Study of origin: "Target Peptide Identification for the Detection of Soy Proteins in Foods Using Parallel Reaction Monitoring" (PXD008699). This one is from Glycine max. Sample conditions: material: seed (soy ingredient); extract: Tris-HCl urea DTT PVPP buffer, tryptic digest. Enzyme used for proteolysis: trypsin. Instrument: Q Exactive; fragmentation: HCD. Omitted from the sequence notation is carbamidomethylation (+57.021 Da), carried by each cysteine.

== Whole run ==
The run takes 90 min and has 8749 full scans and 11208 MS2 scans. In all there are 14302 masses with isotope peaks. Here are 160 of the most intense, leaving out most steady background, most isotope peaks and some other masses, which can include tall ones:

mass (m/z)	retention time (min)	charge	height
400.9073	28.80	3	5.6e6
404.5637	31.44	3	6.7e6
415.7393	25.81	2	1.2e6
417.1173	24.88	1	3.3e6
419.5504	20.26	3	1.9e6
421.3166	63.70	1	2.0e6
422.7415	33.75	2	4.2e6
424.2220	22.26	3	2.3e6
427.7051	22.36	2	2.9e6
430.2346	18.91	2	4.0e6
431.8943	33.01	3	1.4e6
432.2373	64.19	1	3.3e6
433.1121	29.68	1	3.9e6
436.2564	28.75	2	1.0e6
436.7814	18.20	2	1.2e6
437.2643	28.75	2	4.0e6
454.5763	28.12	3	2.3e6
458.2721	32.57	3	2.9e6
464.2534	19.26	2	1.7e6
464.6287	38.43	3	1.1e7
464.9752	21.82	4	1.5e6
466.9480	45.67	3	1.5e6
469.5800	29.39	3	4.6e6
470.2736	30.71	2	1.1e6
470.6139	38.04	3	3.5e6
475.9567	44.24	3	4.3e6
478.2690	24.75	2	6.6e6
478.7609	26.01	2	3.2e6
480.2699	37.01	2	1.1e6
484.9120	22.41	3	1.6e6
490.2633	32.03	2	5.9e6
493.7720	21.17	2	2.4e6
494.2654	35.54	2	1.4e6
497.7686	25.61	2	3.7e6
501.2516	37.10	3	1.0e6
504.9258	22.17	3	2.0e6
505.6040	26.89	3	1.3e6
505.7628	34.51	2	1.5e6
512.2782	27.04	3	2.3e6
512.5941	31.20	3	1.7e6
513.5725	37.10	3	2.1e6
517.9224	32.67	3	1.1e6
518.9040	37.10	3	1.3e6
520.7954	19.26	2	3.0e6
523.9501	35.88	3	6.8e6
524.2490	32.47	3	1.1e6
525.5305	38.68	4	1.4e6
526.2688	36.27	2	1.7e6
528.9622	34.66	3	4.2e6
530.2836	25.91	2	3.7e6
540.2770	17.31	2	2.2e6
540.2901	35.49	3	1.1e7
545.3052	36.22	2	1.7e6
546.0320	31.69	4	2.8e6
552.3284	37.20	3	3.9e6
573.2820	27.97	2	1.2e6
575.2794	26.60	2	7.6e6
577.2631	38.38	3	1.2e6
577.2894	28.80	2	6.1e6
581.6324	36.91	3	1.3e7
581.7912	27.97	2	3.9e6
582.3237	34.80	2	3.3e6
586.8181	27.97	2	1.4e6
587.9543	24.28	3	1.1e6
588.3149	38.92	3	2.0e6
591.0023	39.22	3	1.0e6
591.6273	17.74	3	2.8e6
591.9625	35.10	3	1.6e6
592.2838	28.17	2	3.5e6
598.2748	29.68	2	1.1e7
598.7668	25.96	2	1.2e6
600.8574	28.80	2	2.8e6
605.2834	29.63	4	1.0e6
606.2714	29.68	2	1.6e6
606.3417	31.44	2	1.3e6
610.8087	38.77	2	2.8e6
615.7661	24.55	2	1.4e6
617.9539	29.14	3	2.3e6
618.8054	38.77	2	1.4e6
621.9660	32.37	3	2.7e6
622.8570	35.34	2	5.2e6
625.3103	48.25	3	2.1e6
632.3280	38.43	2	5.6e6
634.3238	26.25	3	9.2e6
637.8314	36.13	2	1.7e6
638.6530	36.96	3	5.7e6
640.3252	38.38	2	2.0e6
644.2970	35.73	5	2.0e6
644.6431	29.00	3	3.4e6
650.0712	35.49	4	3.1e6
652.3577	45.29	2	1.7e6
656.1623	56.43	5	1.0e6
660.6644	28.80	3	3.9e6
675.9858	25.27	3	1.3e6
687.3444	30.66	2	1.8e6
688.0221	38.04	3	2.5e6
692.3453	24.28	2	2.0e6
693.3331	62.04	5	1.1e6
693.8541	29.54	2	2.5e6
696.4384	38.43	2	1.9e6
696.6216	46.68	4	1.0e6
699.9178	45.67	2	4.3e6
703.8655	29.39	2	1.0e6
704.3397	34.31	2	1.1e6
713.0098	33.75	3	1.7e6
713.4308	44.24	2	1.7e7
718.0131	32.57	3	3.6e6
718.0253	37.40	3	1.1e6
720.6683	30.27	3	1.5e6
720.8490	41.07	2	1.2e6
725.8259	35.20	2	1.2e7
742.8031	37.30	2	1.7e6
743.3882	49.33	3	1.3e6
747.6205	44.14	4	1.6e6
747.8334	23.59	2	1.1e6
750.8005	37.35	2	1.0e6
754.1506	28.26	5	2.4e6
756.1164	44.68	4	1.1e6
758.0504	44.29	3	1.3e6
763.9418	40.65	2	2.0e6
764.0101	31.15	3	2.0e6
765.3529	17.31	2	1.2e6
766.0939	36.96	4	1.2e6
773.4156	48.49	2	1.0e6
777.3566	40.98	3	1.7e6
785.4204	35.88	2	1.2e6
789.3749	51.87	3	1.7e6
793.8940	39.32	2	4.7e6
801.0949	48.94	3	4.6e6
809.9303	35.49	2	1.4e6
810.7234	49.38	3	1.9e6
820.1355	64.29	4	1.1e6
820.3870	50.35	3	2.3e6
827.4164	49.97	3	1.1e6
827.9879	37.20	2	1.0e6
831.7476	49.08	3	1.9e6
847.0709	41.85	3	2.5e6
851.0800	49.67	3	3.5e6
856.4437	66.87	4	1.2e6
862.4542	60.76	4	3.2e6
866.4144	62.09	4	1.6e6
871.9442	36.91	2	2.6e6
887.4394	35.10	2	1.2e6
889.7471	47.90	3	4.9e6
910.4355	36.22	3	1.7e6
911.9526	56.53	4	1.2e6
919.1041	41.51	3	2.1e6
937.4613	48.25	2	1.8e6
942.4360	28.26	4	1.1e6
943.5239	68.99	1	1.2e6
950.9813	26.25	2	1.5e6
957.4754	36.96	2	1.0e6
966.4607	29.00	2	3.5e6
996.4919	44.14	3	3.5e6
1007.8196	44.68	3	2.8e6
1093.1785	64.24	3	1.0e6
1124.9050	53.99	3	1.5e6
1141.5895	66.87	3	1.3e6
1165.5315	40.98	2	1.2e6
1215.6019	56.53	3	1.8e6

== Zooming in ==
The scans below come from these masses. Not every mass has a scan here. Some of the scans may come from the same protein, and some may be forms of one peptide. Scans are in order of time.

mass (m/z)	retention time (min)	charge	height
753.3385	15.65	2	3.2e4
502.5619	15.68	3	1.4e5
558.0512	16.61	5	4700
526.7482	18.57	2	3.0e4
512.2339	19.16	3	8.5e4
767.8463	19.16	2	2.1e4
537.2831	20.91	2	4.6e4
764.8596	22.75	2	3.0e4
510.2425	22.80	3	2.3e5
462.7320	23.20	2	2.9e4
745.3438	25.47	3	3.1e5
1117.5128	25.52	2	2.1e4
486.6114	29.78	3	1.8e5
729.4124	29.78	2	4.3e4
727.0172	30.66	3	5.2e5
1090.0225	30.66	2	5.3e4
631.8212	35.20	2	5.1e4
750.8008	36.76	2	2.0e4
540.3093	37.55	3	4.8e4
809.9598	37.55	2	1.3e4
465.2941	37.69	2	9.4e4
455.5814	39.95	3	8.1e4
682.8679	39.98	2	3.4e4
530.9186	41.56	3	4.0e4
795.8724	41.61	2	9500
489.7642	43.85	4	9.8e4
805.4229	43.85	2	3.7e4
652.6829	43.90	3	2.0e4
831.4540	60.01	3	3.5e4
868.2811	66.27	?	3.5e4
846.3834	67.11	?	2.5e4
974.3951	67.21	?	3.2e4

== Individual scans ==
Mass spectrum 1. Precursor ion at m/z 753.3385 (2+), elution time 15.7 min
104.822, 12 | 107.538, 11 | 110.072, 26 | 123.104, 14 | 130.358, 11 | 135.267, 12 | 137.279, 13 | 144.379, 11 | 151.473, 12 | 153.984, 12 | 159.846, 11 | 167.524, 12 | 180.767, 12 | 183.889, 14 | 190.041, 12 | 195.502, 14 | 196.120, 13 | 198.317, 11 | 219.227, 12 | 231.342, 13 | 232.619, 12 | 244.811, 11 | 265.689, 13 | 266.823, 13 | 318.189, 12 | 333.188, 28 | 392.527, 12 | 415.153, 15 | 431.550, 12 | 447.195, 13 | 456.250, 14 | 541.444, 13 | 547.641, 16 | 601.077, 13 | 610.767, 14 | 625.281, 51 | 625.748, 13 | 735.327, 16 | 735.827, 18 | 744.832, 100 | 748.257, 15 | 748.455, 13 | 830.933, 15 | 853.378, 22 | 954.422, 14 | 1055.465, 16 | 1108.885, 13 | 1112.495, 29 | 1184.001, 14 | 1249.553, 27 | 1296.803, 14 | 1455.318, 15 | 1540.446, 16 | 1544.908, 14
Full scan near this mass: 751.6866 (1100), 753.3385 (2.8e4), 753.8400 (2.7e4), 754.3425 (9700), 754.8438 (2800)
Peptide: QQHGTTGGYAGDTGR, 90%
Protein: Dehydrin (GLYMA_09G185500, K7LEQ5)
Explained peaks: immonium H = 110.072, y3+ = 333.188, y13++ = 625.281, precursor-NH3++ = 744.832, y9+ = 853.378, y10+ = 954.422, y11+ = 1055.465, y12+ = 1112.495, y13+ = 1249.553

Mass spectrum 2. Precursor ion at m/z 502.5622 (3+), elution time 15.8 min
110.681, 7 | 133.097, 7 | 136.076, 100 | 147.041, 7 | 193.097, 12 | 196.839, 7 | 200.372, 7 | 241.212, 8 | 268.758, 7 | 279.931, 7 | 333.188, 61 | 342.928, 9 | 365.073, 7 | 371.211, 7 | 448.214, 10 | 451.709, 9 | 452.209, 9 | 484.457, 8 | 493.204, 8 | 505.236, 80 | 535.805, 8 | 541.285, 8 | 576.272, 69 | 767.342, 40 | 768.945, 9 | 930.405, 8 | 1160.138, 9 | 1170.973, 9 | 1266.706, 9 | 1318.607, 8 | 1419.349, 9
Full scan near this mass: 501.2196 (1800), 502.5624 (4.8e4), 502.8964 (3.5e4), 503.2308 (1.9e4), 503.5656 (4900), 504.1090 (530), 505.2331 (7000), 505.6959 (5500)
Peptide: QQHGTTGGYAGDTGR, 90%
Protein: Dehydrin (GLYMA_09G185500, K7LEQ5)
Explained peaks: immonium Y = 136.076, y3+ = 333.188, y4+ = 448.214, y5+ = 505.236, y6+ = 576.272, b8+ = 767.342, b9+ = 930.405

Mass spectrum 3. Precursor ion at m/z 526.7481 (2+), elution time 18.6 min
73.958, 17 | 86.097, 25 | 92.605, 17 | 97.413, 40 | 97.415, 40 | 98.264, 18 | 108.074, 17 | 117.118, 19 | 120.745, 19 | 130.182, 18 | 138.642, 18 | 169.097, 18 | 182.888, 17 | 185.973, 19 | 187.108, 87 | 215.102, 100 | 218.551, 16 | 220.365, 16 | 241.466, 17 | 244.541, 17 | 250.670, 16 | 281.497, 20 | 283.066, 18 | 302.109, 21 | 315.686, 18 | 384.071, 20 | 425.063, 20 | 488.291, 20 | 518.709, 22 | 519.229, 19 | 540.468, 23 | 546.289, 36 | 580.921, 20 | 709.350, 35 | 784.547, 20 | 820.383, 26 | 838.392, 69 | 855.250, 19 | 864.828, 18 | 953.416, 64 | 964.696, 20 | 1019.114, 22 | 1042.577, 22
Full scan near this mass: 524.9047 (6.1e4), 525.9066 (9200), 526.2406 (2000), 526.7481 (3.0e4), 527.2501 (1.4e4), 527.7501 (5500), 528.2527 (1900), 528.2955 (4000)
Peptide: VDEYGNVEK, 99%
Protein: Dehydrin (GLYMA_09G185500, K7LEQ5)
Explained peaks: a2+ = 187.108, b2+ = 215.102, y5+ = 546.289, y6+ = 709.350, y7-H2O+ = 820.383, y7+ = 838.392, y8+ = 953.416

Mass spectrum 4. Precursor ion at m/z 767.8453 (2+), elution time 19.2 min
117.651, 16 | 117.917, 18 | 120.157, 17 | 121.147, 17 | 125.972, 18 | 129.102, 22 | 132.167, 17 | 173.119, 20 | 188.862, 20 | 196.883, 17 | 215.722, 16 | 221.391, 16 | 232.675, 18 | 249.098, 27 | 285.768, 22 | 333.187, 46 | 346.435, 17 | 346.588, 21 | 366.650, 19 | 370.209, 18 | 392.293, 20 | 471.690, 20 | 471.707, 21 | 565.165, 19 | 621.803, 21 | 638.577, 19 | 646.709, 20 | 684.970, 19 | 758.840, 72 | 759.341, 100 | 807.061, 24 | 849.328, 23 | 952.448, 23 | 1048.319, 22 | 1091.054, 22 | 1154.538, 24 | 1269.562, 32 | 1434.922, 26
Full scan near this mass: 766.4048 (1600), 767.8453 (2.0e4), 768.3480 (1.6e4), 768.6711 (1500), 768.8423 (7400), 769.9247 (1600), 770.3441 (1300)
Peptide: QHDTTNAYGVDTGR, 90%
Protein: Dehydrin (GLYMA_09G185500, K7LEQ5)
Explained peaks: b2-NH3+ = 249.098, y3+ = 333.187, precursor-H2O++ = 758.840, precursor-NH3++ = 759.341, y9+ = 952.448, y11+ = 1154.538, y12+ = 1269.562

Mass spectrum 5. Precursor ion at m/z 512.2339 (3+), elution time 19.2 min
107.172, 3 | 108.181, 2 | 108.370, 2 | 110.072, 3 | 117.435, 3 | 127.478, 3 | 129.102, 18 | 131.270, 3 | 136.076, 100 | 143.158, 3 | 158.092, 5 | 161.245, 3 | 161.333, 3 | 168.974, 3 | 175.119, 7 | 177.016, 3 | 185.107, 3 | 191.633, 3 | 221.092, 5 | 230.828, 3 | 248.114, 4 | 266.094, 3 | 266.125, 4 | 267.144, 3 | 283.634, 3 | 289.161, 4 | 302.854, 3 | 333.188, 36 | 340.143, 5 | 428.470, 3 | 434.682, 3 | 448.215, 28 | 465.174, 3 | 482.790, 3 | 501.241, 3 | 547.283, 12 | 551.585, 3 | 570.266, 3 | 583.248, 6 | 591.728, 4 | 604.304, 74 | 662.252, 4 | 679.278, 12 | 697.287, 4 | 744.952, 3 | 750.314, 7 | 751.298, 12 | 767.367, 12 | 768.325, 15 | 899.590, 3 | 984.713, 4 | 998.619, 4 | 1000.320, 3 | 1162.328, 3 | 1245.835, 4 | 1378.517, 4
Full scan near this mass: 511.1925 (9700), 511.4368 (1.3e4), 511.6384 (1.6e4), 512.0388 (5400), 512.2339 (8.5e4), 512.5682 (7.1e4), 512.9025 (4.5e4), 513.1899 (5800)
Peptide: QHDTTNAYGVDTGR, 99%
Protein: Dehydrin (GLYMA_09G185500, K7LEQ5)
Explained peaks: immonium H = 110.072, immonium Y = 136.076, y1-NH3+ = 158.092, y1+ = 175.119, internal-YG = 221.092, b2-H2O+ = 248.114, b2+ = 266.125, y3+ = 333.188, b6-H2O++ = 340.143, y4+ = 448.215, b4-NH3+ = 465.174, y5+ = 547.283, b5+ = 583.248, y6+ = 604.304, b6-H2O+ = 679.278, b6+ = 697.287, b7-H2O+ = 750.314, b7-NH3+ = 751.298, y7+ = 767.367, b7+ = 768.325

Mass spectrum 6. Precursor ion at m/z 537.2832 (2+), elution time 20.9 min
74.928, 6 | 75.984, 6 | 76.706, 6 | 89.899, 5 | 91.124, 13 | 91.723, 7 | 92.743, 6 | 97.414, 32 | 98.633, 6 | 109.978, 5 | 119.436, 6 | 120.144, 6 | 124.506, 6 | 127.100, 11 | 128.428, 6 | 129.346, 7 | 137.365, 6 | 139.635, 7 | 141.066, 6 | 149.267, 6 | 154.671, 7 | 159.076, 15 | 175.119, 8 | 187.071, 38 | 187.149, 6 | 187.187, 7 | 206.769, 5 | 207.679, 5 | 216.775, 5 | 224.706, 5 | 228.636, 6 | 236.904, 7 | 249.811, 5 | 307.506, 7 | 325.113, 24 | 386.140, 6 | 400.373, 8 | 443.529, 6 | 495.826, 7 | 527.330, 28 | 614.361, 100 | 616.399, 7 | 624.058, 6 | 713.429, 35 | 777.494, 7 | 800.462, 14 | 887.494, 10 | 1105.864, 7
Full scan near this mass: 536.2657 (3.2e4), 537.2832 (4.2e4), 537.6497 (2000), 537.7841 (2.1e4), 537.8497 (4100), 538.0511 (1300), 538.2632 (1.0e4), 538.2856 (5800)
Peptide: GESSVSGPVVR, 99%
Protein: Protein disulfide-isomerase (Gm pdil-1, I7FST9)
Explained peaks: a2+ = 159.076, y1+ = 175.119, b2+ = 187.071, y5+ = 527.330, y6+ = 614.361, y7+ = 713.429, y8+ = 800.462, y9+ = 887.494

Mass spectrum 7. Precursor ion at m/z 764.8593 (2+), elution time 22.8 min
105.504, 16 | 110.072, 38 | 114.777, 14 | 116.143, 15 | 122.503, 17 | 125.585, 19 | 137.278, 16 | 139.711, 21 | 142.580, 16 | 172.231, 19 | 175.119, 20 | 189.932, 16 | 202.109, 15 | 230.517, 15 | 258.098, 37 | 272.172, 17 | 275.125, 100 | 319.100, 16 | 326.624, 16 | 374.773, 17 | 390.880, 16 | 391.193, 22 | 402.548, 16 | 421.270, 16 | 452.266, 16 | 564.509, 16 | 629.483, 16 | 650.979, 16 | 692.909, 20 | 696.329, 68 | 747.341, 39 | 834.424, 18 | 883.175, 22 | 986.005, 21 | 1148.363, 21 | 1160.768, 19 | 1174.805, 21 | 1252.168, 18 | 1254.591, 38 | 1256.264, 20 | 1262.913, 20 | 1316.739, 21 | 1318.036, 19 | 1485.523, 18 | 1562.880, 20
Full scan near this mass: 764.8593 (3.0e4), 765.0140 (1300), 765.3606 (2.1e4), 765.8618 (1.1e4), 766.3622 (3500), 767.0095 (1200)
Peptide: HHGTTGVYGIDTDR, 90%
Protein: Dehydrin (GLYMA_09G185500, K7LEQ5)
Explained peaks: immonium H = 110.072, y1+ = 175.119, b2+ = 275.125, y3+ = 391.193, y13++ = 696.329, y12+ = 1254.591

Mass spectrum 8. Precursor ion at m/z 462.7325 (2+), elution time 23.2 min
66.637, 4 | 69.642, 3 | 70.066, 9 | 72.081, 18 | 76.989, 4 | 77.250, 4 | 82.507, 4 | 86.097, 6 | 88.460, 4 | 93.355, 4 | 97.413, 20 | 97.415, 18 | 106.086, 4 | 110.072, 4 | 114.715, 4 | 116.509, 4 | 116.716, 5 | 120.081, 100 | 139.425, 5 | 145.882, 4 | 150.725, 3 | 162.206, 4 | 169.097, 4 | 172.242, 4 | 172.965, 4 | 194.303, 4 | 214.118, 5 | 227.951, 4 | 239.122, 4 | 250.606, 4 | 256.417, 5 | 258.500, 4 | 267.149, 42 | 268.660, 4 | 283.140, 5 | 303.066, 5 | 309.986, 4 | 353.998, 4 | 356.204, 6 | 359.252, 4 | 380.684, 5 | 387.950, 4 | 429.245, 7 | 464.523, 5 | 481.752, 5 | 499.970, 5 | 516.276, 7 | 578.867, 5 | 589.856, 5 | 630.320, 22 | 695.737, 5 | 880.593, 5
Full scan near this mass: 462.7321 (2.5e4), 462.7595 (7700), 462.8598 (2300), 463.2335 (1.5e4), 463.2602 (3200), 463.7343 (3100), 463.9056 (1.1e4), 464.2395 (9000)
Peptide: FFNSPNAK, 90%
Protein: Protein disulfide-isomerase (Gm pdil-1, I7FST9)
Explained peaks: immonium P = 70.066, immonium F = 120.081, a2+ = 267.149, internal-PNA = 283.140, y7-NH3++ = 380.684, y4+ = 429.245, y5+ = 516.276, y6+ = 630.320

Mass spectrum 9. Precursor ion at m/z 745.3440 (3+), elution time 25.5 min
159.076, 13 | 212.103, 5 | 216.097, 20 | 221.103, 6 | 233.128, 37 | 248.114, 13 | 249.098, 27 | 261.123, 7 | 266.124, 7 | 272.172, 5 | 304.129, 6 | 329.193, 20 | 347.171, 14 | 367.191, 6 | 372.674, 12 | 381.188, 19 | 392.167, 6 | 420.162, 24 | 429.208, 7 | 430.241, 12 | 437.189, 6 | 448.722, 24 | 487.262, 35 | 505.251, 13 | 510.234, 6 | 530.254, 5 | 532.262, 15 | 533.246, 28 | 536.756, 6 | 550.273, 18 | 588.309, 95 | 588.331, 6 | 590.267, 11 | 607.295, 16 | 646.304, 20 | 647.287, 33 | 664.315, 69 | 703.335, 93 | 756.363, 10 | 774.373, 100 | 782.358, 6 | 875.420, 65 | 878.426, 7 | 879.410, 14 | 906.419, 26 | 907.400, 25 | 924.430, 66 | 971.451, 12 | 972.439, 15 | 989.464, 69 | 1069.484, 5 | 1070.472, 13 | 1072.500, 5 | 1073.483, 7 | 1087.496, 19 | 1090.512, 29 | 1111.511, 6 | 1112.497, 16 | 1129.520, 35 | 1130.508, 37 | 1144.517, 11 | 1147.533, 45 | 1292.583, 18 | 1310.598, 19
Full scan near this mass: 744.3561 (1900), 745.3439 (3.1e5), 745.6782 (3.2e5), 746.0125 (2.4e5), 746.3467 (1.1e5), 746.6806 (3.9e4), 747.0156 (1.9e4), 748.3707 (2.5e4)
Peptide: QHGNIGGPYYGTNTADTGTGPR, 99%
Protein: Dehydrin (GLYMA_09G185500, K7LEQ5)
Explained peaks: internal-GT = 159.076, internal-GGP = 212.103, internal-TN = 216.097, internal-PY-CO = 233.128, b2-H2O+ = 248.114, b2-NH3+ = 249.098, internal-PY = 261.123, b2+ = 266.124, y2+ = 272.172, y3+ = 329.193, b8-NH3++ = 372.674, b8++ = 381.188, b4-NH3+ = 420.162, y9-H2O++ = 429.208, y4+ = 430.241, b4+ = 437.189, y5+ = 487.262, b5-H2O+ = 532.262, b5-NH3+ = 533.246, y11-H2O++ = 536.756, b5+ = 550.273, y6+ = 588.309, b6-NH3+ = 590.267, b6+ = 607.295, b7-H2O+ = 646.304, b7-NH3+ = 647.287, b7+ = 664.315, y7+ = 703.335, y8-H2O+ = 756.363, y8+ = 774.373, y9+ = 875.420, b9-H2O+ = 906.419, b9-NH3+ = 907.400, b9+ = 924.430, y10-H2O+ = 971.451, y10-NH3+ = 972.439, y10+ = 989.464, b10-H2O+ = 1069.484, b10-NH3+ = 1070.472, y11-H2O+ = 1072.500, y11-NH3+ = 1073.483, b10+ = 1087.496, y11+ = 1090.512, y12-H2O+ = 1129.520, y12-NH3+ = 1130.508, b11+ = 1144.517, y12+ = 1147.533, y13-H2O+ = 1292.583, y13+ = 1310.598

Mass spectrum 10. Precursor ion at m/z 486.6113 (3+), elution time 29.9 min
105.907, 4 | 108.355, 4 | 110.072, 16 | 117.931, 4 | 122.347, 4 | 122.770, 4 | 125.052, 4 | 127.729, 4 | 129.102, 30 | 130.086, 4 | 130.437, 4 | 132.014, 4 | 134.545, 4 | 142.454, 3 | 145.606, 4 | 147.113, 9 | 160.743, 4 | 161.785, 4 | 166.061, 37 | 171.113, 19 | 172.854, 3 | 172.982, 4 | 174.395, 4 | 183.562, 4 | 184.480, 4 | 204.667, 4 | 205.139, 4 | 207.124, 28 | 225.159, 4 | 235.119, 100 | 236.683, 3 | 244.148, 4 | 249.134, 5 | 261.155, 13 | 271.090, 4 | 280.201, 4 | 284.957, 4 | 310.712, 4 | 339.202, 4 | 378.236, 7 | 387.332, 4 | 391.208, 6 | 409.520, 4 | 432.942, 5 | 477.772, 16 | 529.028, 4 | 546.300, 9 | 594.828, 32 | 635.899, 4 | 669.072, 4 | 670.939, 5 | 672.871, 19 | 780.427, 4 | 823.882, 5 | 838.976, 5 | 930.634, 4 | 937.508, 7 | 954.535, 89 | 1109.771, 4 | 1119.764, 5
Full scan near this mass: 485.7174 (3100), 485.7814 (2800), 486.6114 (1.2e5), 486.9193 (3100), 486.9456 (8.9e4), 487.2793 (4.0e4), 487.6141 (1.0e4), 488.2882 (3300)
Peptide: LGVPHPLQQNLNK, 99%
Protein: Uncharacterized protein (LOC100306653, C6T0B5)
Explained peaks: immonium H = 110.072, y1-H2O+ = 129.102, y1-NH3+ = 130.086, y1+ = 147.113, b2+ = 171.113, y2+ = 261.155, internal-PLQ = 339.202, internal-GVPH = 391.208, y8++ = 477.772, y9++ = 546.300, y10++ = 594.828, y12++ = 672.871, y8-NH3+ = 937.508, y8+ = 954.535

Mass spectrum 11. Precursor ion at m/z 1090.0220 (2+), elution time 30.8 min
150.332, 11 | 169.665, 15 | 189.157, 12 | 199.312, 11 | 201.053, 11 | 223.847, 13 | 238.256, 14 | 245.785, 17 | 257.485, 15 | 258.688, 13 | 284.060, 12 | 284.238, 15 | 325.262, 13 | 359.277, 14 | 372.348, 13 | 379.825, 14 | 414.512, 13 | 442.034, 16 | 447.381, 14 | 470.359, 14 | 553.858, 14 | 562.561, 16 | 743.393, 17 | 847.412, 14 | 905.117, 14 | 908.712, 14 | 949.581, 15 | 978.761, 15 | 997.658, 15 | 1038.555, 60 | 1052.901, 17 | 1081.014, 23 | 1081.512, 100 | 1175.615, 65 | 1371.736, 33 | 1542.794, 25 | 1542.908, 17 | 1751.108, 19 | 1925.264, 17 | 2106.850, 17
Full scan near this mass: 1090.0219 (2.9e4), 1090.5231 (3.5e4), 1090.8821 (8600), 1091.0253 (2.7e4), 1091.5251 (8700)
Peptide: QTDEYGNPVHAASVTYVATR, 90%
Protein: Dehydrin (GLYMA_09G185500, K7LEQ5)
Explained peaks: y14++ = 743.393, y10+ = 1038.555, precursor-H2O++ = 1081.014, precursor-NH3++ = 1081.512, y11+ = 1175.615, y13+ = 1371.736, y15+ = 1542.794

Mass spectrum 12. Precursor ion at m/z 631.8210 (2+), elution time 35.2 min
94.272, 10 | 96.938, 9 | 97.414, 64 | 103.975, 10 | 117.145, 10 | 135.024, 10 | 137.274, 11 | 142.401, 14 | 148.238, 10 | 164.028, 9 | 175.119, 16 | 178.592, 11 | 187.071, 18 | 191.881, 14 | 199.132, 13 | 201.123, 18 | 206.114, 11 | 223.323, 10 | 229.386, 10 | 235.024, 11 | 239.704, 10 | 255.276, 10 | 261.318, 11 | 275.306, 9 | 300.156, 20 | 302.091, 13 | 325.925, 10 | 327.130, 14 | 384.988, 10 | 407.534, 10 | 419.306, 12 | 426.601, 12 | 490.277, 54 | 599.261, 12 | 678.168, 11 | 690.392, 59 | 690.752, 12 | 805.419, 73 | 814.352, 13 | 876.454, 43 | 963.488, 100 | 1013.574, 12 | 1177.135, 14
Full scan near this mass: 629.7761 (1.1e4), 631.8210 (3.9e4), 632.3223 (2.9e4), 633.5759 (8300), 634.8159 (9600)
Peptide: DAISAN(+0.98)SIPAFR, 99%
Protein: Uncharacterized protein (LOC100306653, C6T0B5)
Explained peaks: y1+ = 175.119, b2+ = 187.071, internal-IS = 201.123, b3+ = 300.156, y4+ = 490.277, y6+ = 690.392, y7+ = 805.419, y8+ = 876.454, y9+ = 963.488

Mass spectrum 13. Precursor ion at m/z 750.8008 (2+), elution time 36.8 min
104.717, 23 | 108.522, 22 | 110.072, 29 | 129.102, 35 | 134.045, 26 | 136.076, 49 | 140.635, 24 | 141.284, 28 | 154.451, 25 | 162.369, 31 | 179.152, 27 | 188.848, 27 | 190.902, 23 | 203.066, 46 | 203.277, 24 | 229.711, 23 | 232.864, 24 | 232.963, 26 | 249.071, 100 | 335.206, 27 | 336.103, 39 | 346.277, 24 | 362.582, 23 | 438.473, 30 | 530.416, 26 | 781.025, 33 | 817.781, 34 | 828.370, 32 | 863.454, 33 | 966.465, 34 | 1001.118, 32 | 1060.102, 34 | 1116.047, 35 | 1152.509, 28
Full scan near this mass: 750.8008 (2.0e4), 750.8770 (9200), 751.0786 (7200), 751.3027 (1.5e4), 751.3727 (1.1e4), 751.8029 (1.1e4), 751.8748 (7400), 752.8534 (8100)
Peptide: no confident match

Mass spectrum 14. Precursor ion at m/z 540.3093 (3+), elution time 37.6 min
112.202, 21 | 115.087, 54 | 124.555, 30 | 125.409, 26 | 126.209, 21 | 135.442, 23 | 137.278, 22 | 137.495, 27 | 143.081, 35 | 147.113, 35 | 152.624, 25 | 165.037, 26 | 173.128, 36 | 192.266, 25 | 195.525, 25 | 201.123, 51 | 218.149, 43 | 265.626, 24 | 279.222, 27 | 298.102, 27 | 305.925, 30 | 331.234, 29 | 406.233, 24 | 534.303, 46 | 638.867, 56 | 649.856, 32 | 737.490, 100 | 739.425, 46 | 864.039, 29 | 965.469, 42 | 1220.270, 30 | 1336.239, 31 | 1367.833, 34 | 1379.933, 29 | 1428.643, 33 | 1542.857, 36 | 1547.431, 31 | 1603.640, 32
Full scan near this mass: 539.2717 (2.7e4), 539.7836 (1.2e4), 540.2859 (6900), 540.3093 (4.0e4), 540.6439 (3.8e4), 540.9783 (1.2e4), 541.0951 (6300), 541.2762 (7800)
Peptide: AASILSSHDPPIVLAK, 90%
Protein: a variant or close relative of Protein disulfide-isomerase (Gm pdil-1, I7FST9)
Explained peaks: a2+ = 115.087, b2+ = 143.081, y1+ = 147.113, y2-NH3+ = 201.123, y2+ = 218.149, y3+ = 331.234, precursor-H2O+++ = 534.303, y12++ = 638.867, y7+ = 737.490

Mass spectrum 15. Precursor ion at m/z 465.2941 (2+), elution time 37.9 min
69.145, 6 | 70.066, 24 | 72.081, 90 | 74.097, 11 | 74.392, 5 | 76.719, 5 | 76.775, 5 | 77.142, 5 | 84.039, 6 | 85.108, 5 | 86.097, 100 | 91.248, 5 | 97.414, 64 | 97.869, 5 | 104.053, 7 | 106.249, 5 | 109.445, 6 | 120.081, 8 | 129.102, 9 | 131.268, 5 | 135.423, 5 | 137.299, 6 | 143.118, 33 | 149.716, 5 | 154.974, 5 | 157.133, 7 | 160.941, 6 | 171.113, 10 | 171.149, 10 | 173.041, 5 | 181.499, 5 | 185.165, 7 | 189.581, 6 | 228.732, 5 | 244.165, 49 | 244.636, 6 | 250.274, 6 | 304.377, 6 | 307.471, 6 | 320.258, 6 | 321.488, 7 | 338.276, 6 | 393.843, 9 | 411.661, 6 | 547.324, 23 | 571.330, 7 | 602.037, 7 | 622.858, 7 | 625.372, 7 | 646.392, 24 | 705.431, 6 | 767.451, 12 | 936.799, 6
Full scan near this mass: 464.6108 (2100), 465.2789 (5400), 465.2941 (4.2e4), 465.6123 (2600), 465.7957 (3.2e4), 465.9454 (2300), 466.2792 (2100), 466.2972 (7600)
Peptide: VAIVGVFPK, 98%
Protein: Protein disulfide-isomerase (Gm pdil-1, I7FST9)
Explained peaks: immonium P = 70.066, immonium V = 72.081, immonium L/I = 86.097, immonium F = 120.081, y1-H2O+ = 129.102, a2+ = 143.118, b2+ = 171.113, y2+ = 244.165, y5+ = 547.324, y6+ = 646.392

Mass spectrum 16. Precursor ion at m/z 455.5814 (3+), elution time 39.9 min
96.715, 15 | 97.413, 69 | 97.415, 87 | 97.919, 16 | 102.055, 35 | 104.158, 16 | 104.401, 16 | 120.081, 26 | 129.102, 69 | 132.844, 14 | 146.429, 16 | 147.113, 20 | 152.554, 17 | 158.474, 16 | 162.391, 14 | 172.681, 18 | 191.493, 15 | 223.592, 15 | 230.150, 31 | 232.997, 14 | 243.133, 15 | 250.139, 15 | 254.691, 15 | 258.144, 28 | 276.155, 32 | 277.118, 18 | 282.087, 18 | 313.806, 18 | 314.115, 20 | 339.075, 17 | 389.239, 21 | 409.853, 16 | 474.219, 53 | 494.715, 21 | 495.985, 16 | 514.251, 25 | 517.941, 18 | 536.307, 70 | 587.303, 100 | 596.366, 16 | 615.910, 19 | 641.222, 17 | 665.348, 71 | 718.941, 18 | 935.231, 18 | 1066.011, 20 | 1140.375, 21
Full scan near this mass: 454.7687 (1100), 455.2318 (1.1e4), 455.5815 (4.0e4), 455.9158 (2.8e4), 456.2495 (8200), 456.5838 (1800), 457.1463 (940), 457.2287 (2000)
Peptide: TKEDIIEFIEK, 99%
Protein: Protein disulfide-isomerase (Gm pdil-1, I7FST9)
Explained peaks: immonium E = 102.055, immonium F = 120.081, y1-H2O+ = 129.102, y1+ = 147.113, b2+ = 230.150, y2-H2O+ = 258.144, y2+ = 276.155, y3+ = 389.239, b4+ = 474.219, y4+ = 536.307, b5+ = 587.303, y5+ = 665.348

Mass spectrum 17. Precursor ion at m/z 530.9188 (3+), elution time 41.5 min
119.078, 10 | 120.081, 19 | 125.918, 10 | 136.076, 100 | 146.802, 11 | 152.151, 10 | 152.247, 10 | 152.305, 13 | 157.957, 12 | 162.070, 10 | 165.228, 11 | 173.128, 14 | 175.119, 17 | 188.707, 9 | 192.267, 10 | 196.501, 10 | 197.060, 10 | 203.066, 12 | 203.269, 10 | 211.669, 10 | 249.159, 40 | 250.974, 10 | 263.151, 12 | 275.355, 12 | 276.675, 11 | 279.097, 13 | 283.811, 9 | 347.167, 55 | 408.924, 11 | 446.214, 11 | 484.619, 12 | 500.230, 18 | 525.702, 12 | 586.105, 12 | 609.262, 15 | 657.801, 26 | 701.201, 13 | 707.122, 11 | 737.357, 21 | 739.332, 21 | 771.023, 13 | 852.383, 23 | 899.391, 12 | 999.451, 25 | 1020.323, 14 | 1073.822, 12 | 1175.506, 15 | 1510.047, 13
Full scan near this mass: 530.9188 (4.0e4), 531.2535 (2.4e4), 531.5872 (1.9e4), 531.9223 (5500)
Peptide: LYDSIFDKFDGDR, 99%
Protein: EF-hand domain-containing protein (LOC100792416, K7L8B5)
Explained peaks: immonium F = 120.081, immonium Y = 136.076, y1+ = 175.119, internal-DS = 203.066, a2+ = 249.159, internal-YD = 279.097, y3+ = 347.167, y8++ = 500.230, y5+ = 609.262, y11++ = 657.801, y6+ = 737.357, y12++ = 739.332, y7+ = 852.383, y8+ = 999.451

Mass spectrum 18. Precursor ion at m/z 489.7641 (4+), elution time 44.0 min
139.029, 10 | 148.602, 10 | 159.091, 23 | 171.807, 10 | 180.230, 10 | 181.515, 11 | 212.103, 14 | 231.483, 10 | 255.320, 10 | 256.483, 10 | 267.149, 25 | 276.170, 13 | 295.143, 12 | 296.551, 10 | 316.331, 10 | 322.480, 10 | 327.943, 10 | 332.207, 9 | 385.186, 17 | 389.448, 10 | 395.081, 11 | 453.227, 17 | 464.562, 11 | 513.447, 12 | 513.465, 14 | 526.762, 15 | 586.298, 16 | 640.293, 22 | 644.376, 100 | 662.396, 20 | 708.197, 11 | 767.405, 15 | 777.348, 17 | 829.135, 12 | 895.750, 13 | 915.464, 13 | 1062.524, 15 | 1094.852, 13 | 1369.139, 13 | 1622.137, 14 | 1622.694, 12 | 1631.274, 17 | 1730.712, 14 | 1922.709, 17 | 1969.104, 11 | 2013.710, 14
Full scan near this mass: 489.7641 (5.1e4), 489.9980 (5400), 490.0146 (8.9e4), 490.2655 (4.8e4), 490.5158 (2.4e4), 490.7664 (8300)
Peptide: FFKPNLEADHIPTWLK, 90%
Protein: Protein disulfide-isomerase (Gm pdil-1, I7FST9)
Explained peaks: immonium W = 159.091, a2+ = 267.149, b2+ = 295.143, internal-PTW = 385.186, internal-PNLEAD = 640.293, y5+ = 644.376, y13++ = 767.405, b9+ = 1062.524

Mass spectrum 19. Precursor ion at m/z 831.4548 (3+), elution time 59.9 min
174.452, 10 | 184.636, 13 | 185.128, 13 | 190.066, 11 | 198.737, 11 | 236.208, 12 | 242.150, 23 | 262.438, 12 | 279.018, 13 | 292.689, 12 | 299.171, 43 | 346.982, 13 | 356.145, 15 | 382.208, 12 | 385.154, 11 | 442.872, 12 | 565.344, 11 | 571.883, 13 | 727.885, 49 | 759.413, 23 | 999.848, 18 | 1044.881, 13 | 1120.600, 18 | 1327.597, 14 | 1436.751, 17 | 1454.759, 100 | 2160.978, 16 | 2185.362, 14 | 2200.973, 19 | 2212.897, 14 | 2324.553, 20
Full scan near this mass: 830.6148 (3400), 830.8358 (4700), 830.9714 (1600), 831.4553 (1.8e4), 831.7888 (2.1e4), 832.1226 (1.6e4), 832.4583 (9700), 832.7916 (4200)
Peptide: AAVNQLLEKASSIYSQKMLLER, 60%
Protein: DUF829 domain-containing protein (LOC100817749, I1KLY6), if the peptide is right
Explained peaks: b3+ = 242.150, y12++ = 727.885, y12-H2O+ = 1436.751, y12+ = 1454.759

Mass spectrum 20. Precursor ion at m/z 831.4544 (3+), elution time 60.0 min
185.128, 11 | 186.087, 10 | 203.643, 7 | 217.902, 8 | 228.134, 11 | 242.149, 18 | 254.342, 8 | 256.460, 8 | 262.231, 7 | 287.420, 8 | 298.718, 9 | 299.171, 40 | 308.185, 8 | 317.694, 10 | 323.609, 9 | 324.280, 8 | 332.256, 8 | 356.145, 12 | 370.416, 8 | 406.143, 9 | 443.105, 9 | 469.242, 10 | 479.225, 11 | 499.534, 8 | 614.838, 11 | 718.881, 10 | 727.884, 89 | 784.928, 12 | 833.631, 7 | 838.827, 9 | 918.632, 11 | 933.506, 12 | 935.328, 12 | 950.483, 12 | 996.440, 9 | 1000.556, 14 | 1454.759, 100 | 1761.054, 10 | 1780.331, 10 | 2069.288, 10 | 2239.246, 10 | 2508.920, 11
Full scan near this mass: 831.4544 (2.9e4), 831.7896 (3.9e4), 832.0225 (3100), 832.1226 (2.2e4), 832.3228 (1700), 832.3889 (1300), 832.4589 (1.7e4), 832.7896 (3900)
Peptide: AAVNQLLEKASSIYSQKMLLER, 60%
Protein: DUF829 domain-containing protein (LOC100817749, I1KLY6), if the peptide is right
Explained peaks: b3+ = 242.149, y12-H2O++ = 718.881, y12++ = 727.884, y12+ = 1454.759

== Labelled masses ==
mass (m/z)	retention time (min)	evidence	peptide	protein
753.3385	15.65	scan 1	QQHGTTGGYAGDTGR	Dehydrin (K7LEQ5)
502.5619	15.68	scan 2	QQHGTTGGYAGDTGR	Dehydrin (K7LEQ5)
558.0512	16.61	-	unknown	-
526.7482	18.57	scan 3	VDEYGNVEK	Dehydrin (K7LEQ5)
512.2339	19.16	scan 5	QHDTTNAYGVDTGR	Dehydrin (K7LEQ5)
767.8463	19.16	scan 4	QHDTTNAYGVDTGR	Dehydrin (K7LEQ5)
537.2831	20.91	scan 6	GESSVSGPVVR	Gm pdil-1
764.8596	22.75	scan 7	HHGTTGVYGIDTDR	Dehydrin (K7LEQ5)
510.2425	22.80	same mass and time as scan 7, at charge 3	HHGTTGVYGIDTDR	Dehydrin (K7LEQ5)
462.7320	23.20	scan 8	FFNSPNAK	Gm pdil-1
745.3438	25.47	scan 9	QHGNIGGPYYGTNTADTGTGPR	Dehydrin (K7LEQ5)
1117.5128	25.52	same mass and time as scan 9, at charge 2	QHGNIGGPYYGTNTADTGTGPR	Dehydrin (K7LEQ5)
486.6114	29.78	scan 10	LGVPHPLQQNLNK	Uncharacterized protein (C6T0B5)
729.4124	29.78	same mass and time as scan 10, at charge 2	LGVPHPLQQNLNK	Uncharacterized protein (C6T0B5)
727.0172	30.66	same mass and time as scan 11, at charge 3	QTDEYGNPVHAASVTYVATR	Dehydrin (K7LEQ5)
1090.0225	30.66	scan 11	QTDEYGNPVHAASVTYVATR	Dehydrin (K7LEQ5)
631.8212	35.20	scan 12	DAISAN(+0.98)SIPAFR	Uncharacterized protein (C6T0B5)
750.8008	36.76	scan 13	unknown	-
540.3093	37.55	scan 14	AASILSSHDPPIVLAK	a variant or close relative of Gm pdil-1
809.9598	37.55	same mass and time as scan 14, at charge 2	AASILSSHDPPIVLAK	a variant or close relative of Gm pdil-1
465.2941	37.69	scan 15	VAIVGVFPK	Gm pdil-1
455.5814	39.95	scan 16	TKEDIIEFIEK	Gm pdil-1
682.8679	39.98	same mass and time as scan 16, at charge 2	TKEDIIEFIEK	Gm pdil-1
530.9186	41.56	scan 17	LYDSIFDKFDGDR	EF-hand domain-containing protein (K7L8B5)
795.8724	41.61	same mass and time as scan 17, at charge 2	LYDSIFDKFDGDR	EF-hand domain-containing protein (K7L8B5)
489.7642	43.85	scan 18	FFKPNLEADHIPTWLK	Gm pdil-1
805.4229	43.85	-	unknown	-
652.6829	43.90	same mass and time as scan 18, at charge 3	FFKPNLEADHIPTWLK	Gm pdil-1
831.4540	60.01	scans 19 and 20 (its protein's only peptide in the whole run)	AAVNQLLEKASSIYSQKMLLER (uncertain)	DUF829 domain-containing protein (I1KLY6), if the peptide is right (rests on one peptide)
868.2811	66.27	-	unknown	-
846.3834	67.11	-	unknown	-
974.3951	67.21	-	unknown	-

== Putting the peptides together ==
- Scans 1, 2, 3, 4, 5, 7, 9 and 11: 6 peptides of Dehydrin (GLYMA_09G185500, K7LEQ5). These scans cover residues 42-70, 83-96 and 124-174 of its 253 residues.
- Scans 6, 8, 14, 15, 16 and 18: 6 peptides of Protein disulfide-isomerase (Gm pdil-1, I7FST9) or of its close relatives.
- Scans 10 and 12: 2 peptides of Uncharacterized protein (LOC100306653, C6T0B5). These scans cover residues 41-52 and 70-82 of its 129 residues.